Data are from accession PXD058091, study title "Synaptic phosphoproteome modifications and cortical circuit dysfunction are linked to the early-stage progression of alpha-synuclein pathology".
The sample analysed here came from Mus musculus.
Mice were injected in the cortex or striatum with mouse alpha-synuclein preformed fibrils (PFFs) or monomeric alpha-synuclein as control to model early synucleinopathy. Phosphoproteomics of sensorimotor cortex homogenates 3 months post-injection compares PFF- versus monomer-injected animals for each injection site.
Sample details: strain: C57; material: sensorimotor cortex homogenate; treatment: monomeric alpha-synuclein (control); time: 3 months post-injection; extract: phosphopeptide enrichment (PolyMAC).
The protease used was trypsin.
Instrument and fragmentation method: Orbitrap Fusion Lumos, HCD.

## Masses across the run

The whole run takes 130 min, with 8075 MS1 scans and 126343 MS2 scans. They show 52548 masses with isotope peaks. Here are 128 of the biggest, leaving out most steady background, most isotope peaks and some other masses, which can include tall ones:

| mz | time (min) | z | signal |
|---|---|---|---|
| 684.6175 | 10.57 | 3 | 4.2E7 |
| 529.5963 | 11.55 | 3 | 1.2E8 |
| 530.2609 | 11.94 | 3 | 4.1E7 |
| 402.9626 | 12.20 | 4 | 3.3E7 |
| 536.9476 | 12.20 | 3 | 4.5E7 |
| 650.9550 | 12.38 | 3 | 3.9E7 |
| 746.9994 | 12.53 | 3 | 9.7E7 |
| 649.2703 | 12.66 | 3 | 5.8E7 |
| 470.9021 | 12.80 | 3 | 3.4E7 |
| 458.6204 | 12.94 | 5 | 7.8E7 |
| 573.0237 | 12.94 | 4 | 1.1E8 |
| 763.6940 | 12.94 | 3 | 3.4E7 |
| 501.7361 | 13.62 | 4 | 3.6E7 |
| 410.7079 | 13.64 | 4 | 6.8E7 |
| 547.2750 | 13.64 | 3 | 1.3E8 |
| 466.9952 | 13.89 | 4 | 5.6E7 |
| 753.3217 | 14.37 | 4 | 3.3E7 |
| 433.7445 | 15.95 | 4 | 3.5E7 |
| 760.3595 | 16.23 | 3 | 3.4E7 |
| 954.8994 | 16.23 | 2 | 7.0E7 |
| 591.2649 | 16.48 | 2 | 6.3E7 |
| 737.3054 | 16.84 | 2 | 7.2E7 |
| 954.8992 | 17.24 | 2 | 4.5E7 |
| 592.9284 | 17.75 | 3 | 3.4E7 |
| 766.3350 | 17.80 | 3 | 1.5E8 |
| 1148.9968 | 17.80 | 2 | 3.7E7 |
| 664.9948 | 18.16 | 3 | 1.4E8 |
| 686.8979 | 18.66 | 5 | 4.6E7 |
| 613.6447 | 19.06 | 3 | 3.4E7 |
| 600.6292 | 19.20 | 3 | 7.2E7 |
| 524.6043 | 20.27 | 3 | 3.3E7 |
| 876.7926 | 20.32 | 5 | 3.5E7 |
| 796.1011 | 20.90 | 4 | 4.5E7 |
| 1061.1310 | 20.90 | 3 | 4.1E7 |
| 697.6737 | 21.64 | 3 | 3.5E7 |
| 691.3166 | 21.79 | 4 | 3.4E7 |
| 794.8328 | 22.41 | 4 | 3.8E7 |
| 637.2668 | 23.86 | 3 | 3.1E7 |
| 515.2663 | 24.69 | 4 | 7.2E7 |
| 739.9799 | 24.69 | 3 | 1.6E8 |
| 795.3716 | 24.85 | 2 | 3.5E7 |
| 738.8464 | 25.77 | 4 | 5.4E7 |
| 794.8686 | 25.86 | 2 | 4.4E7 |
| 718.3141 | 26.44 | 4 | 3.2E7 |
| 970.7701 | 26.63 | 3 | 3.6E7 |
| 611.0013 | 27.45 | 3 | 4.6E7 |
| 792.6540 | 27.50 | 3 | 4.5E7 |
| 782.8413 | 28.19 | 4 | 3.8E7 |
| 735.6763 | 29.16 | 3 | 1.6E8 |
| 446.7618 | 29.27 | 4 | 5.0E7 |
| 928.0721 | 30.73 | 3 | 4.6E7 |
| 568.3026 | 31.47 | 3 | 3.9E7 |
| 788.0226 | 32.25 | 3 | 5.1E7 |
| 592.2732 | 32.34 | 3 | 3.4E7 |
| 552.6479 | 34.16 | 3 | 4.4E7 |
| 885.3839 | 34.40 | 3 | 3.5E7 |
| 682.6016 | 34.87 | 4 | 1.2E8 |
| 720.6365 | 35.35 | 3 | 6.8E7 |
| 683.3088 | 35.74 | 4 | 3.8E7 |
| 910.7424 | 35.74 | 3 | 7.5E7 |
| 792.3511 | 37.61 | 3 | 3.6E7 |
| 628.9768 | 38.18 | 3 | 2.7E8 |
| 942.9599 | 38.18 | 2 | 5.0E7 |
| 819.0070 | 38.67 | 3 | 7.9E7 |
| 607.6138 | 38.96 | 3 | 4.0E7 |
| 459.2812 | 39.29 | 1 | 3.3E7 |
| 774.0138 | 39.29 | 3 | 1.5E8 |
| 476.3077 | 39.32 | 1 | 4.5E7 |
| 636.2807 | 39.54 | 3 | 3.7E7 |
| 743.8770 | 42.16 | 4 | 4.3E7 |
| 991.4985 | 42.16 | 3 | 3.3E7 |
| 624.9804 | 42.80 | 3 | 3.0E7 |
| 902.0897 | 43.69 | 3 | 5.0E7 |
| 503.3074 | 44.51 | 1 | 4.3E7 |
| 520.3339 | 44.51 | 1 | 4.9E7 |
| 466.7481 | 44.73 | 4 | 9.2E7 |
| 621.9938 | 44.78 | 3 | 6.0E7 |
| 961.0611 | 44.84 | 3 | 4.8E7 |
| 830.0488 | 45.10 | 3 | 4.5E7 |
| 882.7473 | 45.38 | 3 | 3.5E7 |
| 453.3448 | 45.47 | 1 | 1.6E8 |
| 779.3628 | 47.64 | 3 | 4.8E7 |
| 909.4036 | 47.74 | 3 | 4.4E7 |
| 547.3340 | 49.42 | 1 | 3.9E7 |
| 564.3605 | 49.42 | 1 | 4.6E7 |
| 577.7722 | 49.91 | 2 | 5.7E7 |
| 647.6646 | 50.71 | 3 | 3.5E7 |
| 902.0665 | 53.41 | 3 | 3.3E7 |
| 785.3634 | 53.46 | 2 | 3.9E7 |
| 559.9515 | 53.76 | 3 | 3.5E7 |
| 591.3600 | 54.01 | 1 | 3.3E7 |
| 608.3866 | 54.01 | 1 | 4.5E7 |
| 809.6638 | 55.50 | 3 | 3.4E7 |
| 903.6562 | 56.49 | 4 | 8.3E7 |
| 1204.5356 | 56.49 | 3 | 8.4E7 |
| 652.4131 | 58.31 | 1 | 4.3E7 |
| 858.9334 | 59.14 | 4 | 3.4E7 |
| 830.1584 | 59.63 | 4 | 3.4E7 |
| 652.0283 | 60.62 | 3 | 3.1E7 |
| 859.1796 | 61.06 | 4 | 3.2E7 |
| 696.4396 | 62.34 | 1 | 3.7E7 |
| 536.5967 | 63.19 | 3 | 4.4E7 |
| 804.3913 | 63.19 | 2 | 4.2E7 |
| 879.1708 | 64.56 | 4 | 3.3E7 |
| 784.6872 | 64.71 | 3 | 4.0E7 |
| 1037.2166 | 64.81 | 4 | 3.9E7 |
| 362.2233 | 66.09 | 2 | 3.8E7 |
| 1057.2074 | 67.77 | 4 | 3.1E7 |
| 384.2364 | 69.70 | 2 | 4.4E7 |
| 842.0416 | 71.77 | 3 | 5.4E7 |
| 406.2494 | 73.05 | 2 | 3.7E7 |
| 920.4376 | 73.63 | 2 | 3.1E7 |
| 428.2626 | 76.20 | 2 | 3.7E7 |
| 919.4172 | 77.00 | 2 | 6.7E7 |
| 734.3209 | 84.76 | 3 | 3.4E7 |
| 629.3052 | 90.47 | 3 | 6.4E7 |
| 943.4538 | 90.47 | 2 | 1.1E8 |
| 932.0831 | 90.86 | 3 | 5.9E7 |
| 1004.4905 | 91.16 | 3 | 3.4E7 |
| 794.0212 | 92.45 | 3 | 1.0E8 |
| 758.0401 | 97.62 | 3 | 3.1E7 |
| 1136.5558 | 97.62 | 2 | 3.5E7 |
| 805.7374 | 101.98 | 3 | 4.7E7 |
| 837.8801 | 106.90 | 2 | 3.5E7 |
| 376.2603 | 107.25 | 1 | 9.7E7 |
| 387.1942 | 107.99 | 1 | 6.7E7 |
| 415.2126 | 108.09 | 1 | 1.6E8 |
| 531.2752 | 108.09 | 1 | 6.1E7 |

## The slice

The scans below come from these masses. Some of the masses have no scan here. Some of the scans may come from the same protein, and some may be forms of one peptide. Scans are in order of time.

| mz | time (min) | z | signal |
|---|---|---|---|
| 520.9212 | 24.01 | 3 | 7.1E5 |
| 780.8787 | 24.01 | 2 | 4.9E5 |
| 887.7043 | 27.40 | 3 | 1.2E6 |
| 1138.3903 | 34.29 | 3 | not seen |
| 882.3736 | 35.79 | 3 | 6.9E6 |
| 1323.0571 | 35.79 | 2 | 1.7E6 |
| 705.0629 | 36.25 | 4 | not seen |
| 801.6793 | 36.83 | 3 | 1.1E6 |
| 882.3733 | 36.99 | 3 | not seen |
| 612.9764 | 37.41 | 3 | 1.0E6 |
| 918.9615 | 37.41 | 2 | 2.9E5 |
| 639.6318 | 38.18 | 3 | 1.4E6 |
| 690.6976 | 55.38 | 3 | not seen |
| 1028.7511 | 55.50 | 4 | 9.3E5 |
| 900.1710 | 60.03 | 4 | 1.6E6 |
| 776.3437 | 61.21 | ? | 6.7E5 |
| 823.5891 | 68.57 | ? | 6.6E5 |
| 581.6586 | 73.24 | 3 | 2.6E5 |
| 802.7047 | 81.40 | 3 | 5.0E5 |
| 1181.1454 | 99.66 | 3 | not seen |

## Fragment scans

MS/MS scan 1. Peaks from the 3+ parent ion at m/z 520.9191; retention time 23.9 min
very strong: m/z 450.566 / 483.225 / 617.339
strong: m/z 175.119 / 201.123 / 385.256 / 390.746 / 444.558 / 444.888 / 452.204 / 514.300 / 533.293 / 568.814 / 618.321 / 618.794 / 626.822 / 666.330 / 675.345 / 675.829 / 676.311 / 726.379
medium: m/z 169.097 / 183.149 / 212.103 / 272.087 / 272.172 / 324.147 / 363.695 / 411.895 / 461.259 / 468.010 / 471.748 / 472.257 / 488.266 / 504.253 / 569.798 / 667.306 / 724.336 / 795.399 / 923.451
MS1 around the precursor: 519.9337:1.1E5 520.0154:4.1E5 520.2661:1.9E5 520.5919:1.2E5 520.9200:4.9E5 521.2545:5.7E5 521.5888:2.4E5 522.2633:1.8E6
Putative peptide: LPNSKQS[Phospho]PDEPLR (good)
From: TAR DNA-binding protein 43 (Tardbp, Q921F2)
Marked peaks: {"y12^3": 483.23, "y11-H3PO4^2": 626.82, "y6": 726.38, "y12-H3PO4^2": 675.35, "y1": 175.12, "y3": 385.26, "y4": 514.30, "y10^2": 618.79, "y10-H3PO4^2": 569.80, "y12^2": 724.34, "y8-H3PO4": 923.45, "a2": 183.15, "y7-H3PO4": 795.40, "y6^2": 363.70, "p-H3PO4^3": 488.27, "y11-NH3^2": 667.31}

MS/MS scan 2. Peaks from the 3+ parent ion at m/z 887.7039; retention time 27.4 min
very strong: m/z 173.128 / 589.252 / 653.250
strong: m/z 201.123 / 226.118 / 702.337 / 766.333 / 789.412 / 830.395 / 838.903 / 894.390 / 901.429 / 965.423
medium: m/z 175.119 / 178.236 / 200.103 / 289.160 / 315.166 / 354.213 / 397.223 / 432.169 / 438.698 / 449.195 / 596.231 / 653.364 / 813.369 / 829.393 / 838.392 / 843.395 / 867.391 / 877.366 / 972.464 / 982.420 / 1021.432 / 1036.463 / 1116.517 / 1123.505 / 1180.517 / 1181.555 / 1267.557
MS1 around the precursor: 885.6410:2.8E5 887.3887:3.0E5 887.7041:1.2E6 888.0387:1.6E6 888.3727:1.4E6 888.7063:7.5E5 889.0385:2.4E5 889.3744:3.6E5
Putative peptide: SLNPQKS[Phospho]GEEEDSGSAAQLGM[Oxidation]C[Carbamidomethyl]NR (firm)
From: Huntingtin (Htt, P42859)
Marked peaks: {"y5": 653.25, "y5-CH4SO": 589.25, "a2": 173.13, "y8-CH4SO": 901.43, "y6-CH4SO": 702.34, "y6": 766.33, "y8": 965.42, "y7-CH4SO": 830.40, "y7": 894.39, "b2": 201.12, "internal-PQ": 226.12, "y9-CH4SO": 972.46, "y9": 1036.46, "y3": 449.20, "y1": 175.12, "b3": 315.17, "internal-PQK": 354.21, "y11-CH4SO": 1116.52, "internal-AQ": 200.10, "b11-H3PO4": 1181.56, "y3-NH3": 432.17, "y7-NH3": 877.37, "b9": 1021.43, "y11": 1180.52, "y10": 1123.51, "y4": 596.23, "y12": 1267.56, "y2": 289.16}

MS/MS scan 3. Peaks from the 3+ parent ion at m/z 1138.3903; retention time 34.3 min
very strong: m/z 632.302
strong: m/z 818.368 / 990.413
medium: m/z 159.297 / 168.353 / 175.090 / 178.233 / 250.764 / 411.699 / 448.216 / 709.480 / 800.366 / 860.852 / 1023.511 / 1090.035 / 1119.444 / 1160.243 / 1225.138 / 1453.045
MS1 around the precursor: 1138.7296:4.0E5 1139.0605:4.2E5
Putative peptide: no peptide assigned

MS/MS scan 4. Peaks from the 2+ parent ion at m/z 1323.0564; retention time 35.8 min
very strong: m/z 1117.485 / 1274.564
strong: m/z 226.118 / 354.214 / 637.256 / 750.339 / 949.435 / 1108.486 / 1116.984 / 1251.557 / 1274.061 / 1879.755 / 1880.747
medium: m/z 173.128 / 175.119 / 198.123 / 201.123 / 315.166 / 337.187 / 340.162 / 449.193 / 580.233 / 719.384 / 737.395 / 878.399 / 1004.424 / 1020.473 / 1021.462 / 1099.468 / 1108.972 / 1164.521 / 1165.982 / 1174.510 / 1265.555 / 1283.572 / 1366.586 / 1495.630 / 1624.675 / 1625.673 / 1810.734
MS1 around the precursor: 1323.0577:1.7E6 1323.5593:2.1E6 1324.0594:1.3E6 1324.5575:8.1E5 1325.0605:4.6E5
Relative to scan 2, the neutral mass is about 15.99 Da lighter. Shared peaks include that scan's b2, b3, y1 and y3. Shifted by that mass: scan 2's y4 to 580.23, y5 to 637.26, y6 to 750.34, y7 to 878.40, y8 to 949.44.
Putative peptide: SLNPQKS[Phospho]GEEEDSGSAAQLGMC[Carbamidomethyl]NR (firm)
From: Huntingtin (Htt, P42859)
Marked peaks: {"y21-H3PO4^2 M+1": 1117.49, "y5": 637.26, "internal-PQK": 354.21, "y12": 1251.56, "internal-PQ": 226.12, "y18-H3PO4 M+1": 1880.75, "y21-H3PO4^2": 1116.98, "y6": 750.34, "y18-H3PO4": 1879.76, "p-H3PO4^2": 1274.06, "y8": 949.44, "y7": 878.40, "y17": 1810.73, "y11": 1164.52, "y13": 1366.59, "y21^2": 1165.98, "y9": 1020.47, "y3": 449.19, "y15 M+1": 1625.67, "b3": 315.17, "y14": 1495.63, "y15": 1624.68, "b7-H3PO4": 737.40, "a2": 173.13, "b2": 201.12, "y1": 175.12, "internal-PQ-CO": 198.12, "internal-NPQ": 340.16, "y4": 580.23}

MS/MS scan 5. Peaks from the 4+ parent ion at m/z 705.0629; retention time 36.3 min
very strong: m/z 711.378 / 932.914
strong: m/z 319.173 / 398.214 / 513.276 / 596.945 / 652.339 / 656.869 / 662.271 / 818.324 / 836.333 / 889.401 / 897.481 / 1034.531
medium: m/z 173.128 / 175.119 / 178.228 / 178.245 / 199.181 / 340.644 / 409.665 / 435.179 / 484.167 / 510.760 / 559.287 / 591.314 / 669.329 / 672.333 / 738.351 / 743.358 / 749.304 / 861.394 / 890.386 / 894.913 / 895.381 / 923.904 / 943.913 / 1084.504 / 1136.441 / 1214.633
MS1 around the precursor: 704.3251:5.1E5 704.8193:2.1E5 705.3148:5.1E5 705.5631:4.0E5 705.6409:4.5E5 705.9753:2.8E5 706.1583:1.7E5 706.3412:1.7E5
Putative peptide: RATS[Phospho]PSSSVSGDFDDGHHSVPTPGPSR (fair); alternatively RAT[Phospho]SPSSSVSGDFDDGHHSVPTPGPSR (speculative)
From: Protein polybromo-1 (Pbrm1, Q8BSQ9)
Marked peaks, assuming the first: {"y7": 711.38, "y18^2": 932.91, "y10": 1034.53, "y17^2": 889.40, "b4-H3PO4": 398.21, "y5": 513.28, "b8-H2O": 836.33, "y9": 897.48, "b6-H2O": 662.27, "y13^2": 672.33, "b7-H2O": 749.30, "b6^2": 340.64, "y18-H2O^2": 923.90, "y1": 175.12, "b7-H3PO4": 669.33}

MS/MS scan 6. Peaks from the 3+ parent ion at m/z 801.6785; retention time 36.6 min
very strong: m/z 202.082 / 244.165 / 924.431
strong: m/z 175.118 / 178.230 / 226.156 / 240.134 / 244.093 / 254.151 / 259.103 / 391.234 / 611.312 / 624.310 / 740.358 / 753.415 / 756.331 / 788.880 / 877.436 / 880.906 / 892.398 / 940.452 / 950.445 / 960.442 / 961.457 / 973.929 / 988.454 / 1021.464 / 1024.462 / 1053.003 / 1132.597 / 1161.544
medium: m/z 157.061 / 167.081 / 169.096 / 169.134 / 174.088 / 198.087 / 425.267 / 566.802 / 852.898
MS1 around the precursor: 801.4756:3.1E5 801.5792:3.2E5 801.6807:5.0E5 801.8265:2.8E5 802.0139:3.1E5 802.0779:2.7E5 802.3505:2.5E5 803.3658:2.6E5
Putative peptide: NSGAGAS[Phospho]GGSGSGEN[Deamidated]GRVVSQDFPK (fair)
From: Glutamate receptor 1 (Gria1, P23818), if the peptide is right
Marked peaks: {"y2": 244.17, "b2": 202.08, "y19-H3PO4^2": 924.43, "y21-H3PO4^2": 988.45, "b3": 259.10, "y18-H2O^2": 880.91, "y2-H2O": 226.16, "y3": 391.23, "y10": 1132.60, "y10^2": 566.80, "y17-NH3^2": 852.90, "a2": 174.09}

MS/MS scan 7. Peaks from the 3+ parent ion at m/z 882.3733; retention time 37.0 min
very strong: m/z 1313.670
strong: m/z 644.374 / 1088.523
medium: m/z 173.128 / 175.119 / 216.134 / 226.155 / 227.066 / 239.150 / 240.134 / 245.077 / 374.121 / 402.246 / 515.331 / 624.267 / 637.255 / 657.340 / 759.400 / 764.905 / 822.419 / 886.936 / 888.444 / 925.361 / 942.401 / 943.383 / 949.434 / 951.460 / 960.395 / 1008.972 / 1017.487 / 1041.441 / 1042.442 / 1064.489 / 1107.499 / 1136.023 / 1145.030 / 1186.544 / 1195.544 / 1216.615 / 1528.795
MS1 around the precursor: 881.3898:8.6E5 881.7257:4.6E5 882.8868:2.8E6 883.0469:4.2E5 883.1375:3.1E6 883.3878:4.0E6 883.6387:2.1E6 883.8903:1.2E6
Putative peptide: S[Phospho]LNPQKSGEEEDSGSAAQLGMC[Carbamidomethyl]NR (speculative); alternatively SLNPQKSGEEEDS[Phospho]GSAAQLGMC[Carbamidomethyl]NR (speculative); alternatively SLNPQKS[Phospho]GEEEDSGSAAQLGMC[Carbamidomethyl]NR (speculative)
From: Huntingtin (Htt, P42859), if the peptide is right
Marked peaks, assuming the first: {"y1": 175.12, "y5": 637.26, "y8": 949.43, "y10": 1107.50}

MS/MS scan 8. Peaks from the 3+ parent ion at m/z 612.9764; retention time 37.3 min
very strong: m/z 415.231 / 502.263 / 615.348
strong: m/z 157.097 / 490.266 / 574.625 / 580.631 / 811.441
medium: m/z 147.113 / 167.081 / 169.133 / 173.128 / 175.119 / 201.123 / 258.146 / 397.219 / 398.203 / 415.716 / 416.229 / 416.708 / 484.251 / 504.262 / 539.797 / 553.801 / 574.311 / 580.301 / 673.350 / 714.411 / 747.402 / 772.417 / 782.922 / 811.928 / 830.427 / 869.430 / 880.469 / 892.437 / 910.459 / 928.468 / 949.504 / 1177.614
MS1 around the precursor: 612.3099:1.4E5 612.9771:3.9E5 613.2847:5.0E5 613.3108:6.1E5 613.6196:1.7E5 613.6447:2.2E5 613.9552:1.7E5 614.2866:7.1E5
Putative peptide: VGASTKLDSS[Phospho]PVLSPGNK (tentative); alternatively VGASTKLDS[Phospho]SPVLSPGNK (speculative)
From: Misshapen-like kinase 1 (Mink1, Q9JM52)
Marked peaks, assuming the first: {"y4": 415.23, "y6": 615.35, "y5": 502.26, "b2": 157.10, "y1": 147.11, "b8": 772.42, "internal-LS": 201.12, "y7": 714.41, "internal-LS-CO": 173.13, "b10-H3PO4": 928.47, "y17^2": 869.43, "b5-H2O": 398.20, "y4-H2O": 397.22, "y5-H2O": 484.25}

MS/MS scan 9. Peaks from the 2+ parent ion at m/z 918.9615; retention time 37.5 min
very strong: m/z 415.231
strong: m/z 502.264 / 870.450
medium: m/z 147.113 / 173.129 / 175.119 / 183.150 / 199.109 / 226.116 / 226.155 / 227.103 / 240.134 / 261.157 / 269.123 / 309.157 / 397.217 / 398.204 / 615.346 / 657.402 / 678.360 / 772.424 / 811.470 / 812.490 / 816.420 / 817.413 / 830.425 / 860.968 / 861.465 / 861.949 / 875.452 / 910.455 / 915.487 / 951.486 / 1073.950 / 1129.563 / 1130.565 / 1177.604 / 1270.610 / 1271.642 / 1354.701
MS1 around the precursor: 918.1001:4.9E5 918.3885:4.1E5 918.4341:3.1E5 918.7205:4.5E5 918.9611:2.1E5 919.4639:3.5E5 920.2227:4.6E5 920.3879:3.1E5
Putative peptide: VGASTKLDSS[Phospho]PVLSPGNK (tentative); alternatively VGASTKLDS[Phospho]SPVLSPGNK (speculative)
From: Misshapen-like kinase 1 (Mink1, Q9JM52)
Marked peaks, assuming the first: {"y4": 415.23, "y5": 502.26, "b5-H2O": 398.20, "y6": 615.35, "y8": 811.47, "y1": 147.11, "internal-PGN": 269.12, "y2": 261.16, "p-NH3^2": 910.46, "b8": 772.42}

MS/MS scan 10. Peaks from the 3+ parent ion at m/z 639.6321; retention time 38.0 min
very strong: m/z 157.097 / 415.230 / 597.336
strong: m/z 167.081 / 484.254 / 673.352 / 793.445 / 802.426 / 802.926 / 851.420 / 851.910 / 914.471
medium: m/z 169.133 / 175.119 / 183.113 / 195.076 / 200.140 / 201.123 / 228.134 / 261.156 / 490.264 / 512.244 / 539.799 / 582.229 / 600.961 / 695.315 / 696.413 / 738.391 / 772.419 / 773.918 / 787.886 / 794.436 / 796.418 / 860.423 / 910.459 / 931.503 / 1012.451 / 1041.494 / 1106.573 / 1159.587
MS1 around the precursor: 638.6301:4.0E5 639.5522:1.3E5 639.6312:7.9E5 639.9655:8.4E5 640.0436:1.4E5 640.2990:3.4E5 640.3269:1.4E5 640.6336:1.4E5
Putative peptide: VGASTKLDSS[Phospho]PVLS[Phospho]PGNK (fair); alternatively VGASTKLDS[Phospho]SPVLS[Phospho]PGNK (speculative)
From: Misshapen-like kinase 1 (Mink1, Q9JM52)
Marked peaks, assuming the first: {"y4": 415.23, "y6-H3PO4": 597.34, "b2": 157.10, "y5-H3PO4": 484.25, "b8": 772.42, "y6": 695.32, "y17-H3PO4^2": 860.42, "y5": 582.23, "b3": 228.13, "y2": 261.16, "a3": 200.14}

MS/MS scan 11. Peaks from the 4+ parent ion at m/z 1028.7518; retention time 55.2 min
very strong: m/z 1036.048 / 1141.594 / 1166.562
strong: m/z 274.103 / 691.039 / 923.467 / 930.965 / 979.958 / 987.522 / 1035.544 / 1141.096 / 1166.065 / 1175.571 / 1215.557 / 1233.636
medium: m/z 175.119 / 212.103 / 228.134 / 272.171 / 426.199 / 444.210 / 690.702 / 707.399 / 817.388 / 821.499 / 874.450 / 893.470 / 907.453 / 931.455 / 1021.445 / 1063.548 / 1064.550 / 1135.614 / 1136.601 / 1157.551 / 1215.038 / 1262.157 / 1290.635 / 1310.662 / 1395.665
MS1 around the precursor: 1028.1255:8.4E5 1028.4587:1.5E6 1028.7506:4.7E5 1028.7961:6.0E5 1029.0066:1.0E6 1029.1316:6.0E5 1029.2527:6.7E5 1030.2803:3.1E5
Putative peptide: GAVIRQNS[Phospho]DPTSEGPGPSPNPPSWVRPDNEAPPKVPQR as its M+1 isotope (tentative)
From: Misshapen-like kinase 1 (Mink1, Q9JM52), if the peptide is right
Marked peaks: {"y18^2 M+1": 1036.05, "y20^2 M+1": 1141.59, "b9-H3PO4": 923.47, "y20^2": 1141.10, "y18^2": 1035.54, "internal-SEG": 274.10, "y18^3 M+1": 691.04, "y1": 175.12, "internal-GPG": 212.10, "b9": 1021.45, "y10": 1135.61, "y18^3": 690.70, "b3": 228.13, "y7": 821.50}

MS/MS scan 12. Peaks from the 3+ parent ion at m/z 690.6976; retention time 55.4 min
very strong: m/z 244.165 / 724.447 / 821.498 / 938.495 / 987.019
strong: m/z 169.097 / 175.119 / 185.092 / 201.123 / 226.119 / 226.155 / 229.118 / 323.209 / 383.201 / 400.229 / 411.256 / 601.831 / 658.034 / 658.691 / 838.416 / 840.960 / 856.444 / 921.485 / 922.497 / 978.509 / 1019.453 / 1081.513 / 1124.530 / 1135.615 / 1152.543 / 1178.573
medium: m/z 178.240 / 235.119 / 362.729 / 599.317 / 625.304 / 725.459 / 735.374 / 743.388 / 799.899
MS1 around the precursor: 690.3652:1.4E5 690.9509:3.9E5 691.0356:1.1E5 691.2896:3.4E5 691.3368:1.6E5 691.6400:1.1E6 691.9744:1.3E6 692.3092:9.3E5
Putative peptide: PPSWVRPDNEAPPKVPQR (good)
From: Misshapen-like kinase 1 (Mink1, Q9JM52)
Marked peaks: {"y17^2": 987.02, "y7": 821.50, "y6": 724.45, "y16^2": 938.50, "y3": 400.23, "y1": 175.12, "y7^2": 411.26, "y3-NH3": 383.20, "y10": 1135.62, "b10": 1178.57, "internal-PS": 185.09, "internal-AP": 169.10, "internal-PPK": 323.21, "internal-PQ": 226.12, "internal-PK": 226.16, "y17-NH3^2": 978.51, "b11^2": 625.30, "y13-H2O^2": 743.39, "y6^2": 362.73}

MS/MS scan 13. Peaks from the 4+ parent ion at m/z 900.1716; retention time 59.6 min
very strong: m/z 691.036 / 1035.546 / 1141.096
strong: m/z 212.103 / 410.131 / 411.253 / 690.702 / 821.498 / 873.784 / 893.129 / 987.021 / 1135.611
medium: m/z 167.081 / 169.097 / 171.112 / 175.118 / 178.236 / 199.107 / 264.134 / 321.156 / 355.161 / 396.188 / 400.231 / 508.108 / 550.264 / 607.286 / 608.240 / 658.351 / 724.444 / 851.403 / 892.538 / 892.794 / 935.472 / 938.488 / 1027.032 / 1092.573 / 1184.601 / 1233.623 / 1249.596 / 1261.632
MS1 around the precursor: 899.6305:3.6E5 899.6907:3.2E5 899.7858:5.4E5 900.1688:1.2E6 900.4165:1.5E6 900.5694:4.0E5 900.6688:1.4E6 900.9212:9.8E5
Compared with scan 12, this peptide measures about 1527.59 Da heavier. The peaks in common include scan 12's y1, y3, y6, y7, y7^2, y10, y16^2 and y17^2.
Putative peptide: [Gln->pyro-Glu]-QNS[Phospho]DPTSEGPGPSPNPPSWVRPDNEAPPKVPQR (good)
From: Misshapen-like kinase 1 (Mink1, Q9JM52)
Marked peaks: {"y18^2": 1035.55, "y18^3 M+1": 691.04, "y20^2": 1141.10, "y17^2": 987.02, "y18^3": 690.70, "y25^3 M+1": 893.13, "b4-H3PO4": 410.13, "y7": 821.50, "y7^2": 411.25, "y24^3": 873.78, "internal-PN": 212.10, "y10": 1135.61, "y25^3": 892.79, "y6": 724.44, "y11-NH3": 1233.62, "y23^2": 1261.63, "internal-PT": 199.11, "internal-PT-CO": 171.11, "b6-H3PO4": 608.24, "y17^3": 658.35, "y3": 400.23, "internal-PGPSPN": 550.26, "y19^2": 1092.57, "y8": 892.54, "internal-PSPN": 396.19, "y21^2": 1184.60, "b4": 508.11, "y1": 175.12, "y18-NH3^2": 1027.03, "y16^2": 938.49, "internal-AP": 169.10}

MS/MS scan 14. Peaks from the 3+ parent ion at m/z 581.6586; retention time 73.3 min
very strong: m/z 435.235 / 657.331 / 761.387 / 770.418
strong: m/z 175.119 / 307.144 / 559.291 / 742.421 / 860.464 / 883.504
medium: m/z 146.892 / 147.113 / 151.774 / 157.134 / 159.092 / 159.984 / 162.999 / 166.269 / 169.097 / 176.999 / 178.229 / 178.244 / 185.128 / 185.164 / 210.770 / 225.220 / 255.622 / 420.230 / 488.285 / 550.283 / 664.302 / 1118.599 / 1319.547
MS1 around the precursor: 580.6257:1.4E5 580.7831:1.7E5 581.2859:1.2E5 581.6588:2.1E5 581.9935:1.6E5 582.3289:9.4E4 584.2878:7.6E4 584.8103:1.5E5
Putative peptide: DLRSANILVGNGLIC[Carbamidomethyl]K (good)
From: Tyrosine-protein kinase Fyn (Fyn, P39688)
Marked peaks: {"b7": 770.42, "y7": 761.39, "b6": 657.33, "y8": 860.46, "a7": 742.42, "b8": 883.50, "y2": 307.14, "y1": 147.11, "y3": 420.23}

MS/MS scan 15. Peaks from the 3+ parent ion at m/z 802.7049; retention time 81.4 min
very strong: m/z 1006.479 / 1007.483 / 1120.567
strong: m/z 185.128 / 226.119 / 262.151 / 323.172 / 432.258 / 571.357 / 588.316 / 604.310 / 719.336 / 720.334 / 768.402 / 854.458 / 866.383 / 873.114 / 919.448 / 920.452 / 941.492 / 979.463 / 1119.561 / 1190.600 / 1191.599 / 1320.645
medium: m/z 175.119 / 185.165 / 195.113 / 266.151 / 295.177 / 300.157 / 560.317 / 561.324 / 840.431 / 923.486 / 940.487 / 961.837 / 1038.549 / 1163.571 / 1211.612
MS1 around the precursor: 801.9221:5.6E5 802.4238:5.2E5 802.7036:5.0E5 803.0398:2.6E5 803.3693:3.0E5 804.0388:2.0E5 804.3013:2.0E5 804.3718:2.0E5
Putative peptide: GRSGS[Phospho]IVELLAGGGSSC[Carbamidomethyl]S[Phospho]PVLSR (tentative); alternatively GRS[Phospho]GSIVELLAGGGSSC[Carbamidomethyl]S[Phospho]PVLSR (speculative); alternatively GRSGS[Phospho]IVELLAGGGSS[Phospho]C[Carbamidomethyl]SPVLSR (speculative); alternatively GRS[Phospho]GSIVELLAGGGSS[Phospho]C[Carbamidomethyl]SPVLSR (speculative)
From: Huntingtin (Htt, P42859), if the peptide is right
Marked peaks, assuming the first: {"b8": 866.38, "y5": 571.36, "y2": 262.15, "b9": 979.46, "b8-H3PO4": 768.40, "b11": 1163.57, "y1": 175.12}
Likely co-fragmented peptide: LAVEALSSLDGDLSGR, 2+, precursor 801.92. Ions: b2 185.13, y4 432.26, y7 719.34, y9 919.45, y10 1006.48, y11 1119.56, y12 1190.60

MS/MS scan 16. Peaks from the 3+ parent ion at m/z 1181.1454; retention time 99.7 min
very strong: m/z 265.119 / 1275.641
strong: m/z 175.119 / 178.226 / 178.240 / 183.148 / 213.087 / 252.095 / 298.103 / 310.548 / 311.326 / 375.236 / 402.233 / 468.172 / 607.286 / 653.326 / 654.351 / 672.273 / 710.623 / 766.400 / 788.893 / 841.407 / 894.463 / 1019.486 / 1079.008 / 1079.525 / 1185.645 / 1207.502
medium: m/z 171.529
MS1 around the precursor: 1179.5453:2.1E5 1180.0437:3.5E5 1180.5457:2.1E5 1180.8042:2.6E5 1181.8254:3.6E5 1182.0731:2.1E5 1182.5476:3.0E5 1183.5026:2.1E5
Putative peptide: YEEGES[Phospho]EAES[Phospho]ITSFMDVSNPFHQLYDTVR as its M+1 isotope (speculative); alternatively YEEGESEAES[Phospho]ITS[Phospho]FMDVSNPFHQLYDTVR as its M+1 isotope (speculative); alternatively YEEGESEAES[Phospho]ITSFMDVS[Phospho]NPFHQLYDTVR as its M+1 isotope (speculative); alternatively YEEGES[Phospho]EAESITS[Phospho]FMDVSNPFHQLYDTVR as its M+1 isotope (speculative)
From: Protein polybromo-1 (Pbrm1, Q8BSQ9), if the peptide is right
Marked peaks, assuming the first: {"y10": 1275.64, "a2": 265.12, "y3": 375.24, "y7": 894.46, "y5": 653.33, "y1": 175.12, "y18^2": 1079.01, "y17-H2O^2": 1019.49}

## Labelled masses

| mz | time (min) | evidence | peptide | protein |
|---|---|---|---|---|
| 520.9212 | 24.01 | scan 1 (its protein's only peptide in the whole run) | LPNSKQS[Phospho]PDEPLR | Tardbp (rests on one peptide) |
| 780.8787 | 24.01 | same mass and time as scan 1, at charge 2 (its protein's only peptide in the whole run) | LPNSKQS[Phospho]PDEPLR | Tardbp (rests on one peptide) |
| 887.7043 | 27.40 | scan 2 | SLNPQKS[Phospho]GEEEDSGSAAQLGM[Oxidation]C[Carbamidomethyl]NR | Htt |
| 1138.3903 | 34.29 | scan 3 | not assigned | - |
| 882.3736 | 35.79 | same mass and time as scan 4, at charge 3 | SLNPQKS[Phospho]GEEEDSGSAAQLGMC[Carbamidomethyl]NR | Htt |
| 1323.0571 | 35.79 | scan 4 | SLNPQKS[Phospho]GEEEDSGSAAQLGMC[Carbamidomethyl]NR | Htt |
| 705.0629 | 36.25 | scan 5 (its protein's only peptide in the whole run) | RATS[Phospho]PSSSVSGDFDDGHHSVPTPGPSR (site uncertain) | Pbrm1 (rests on one peptide) |
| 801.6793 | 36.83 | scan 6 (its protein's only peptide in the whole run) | NSGAGAS[Phospho]GGSGSGEN[Deamidated]GRVVSQDFPK (uncertain) | Gria1, if the peptide is right (rests on one peptide) |
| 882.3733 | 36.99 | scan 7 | S[Phospho]LNPQKSGEEEDSGSAAQLGMC[Carbamidomethyl]NR (only a guess) | Htt, if the peptide is right |
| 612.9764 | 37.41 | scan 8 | VGASTKLDSS[Phospho]PVLSPGNK (site uncertain) | Mink1 |
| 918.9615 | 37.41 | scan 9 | VGASTKLDSS[Phospho]PVLSPGNK (site uncertain) | Mink1 |
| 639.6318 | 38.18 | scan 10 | VGASTKLDSS[Phospho]PVLS[Phospho]PGNK (site uncertain) | Mink1 |
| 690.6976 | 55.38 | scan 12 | PPSWVRPDNEAPPKVPQR | Mink1 |
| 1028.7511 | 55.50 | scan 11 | GAVIRQNS[Phospho]DPTSEGPGPSPNPPSWVRPDNEAPPKVPQR as its M+1 isotope (uncertain) | Mink1, if the peptide is right |
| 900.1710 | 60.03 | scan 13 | [Gln->pyro-Glu]-QNS[Phospho]DPTSEGPGPSPNPPSWVRPDNEAPPKVPQR | Mink1 |
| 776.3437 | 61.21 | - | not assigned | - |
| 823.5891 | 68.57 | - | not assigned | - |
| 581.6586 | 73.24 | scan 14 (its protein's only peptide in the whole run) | DLRSANILVGNGLIC[Carbamidomethyl]K | Fyn (rests on one peptide) |
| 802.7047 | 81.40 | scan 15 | GRSGS[Phospho]IVELLAGGGSSC[Carbamidomethyl]S[Phospho]PVLSR (only a guess) | Htt, if the peptide is right |
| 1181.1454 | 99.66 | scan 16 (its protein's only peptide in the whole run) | YEEGES[Phospho]EAES[Phospho]ITSFMDVSNPFHQLYDTVR as its M+1 isotope (only a guess) | Pbrm1, if the peptide is right (rests on one peptide) |

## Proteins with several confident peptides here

- Scans 8, 9, 10, 12 and 13: 3 peptides of Misshapen-like kinase 1 (Mink1, Q9JM52). These scans cover residues 642-674 and 737-754 of its 1308 residues. Scan 11 may belong here too.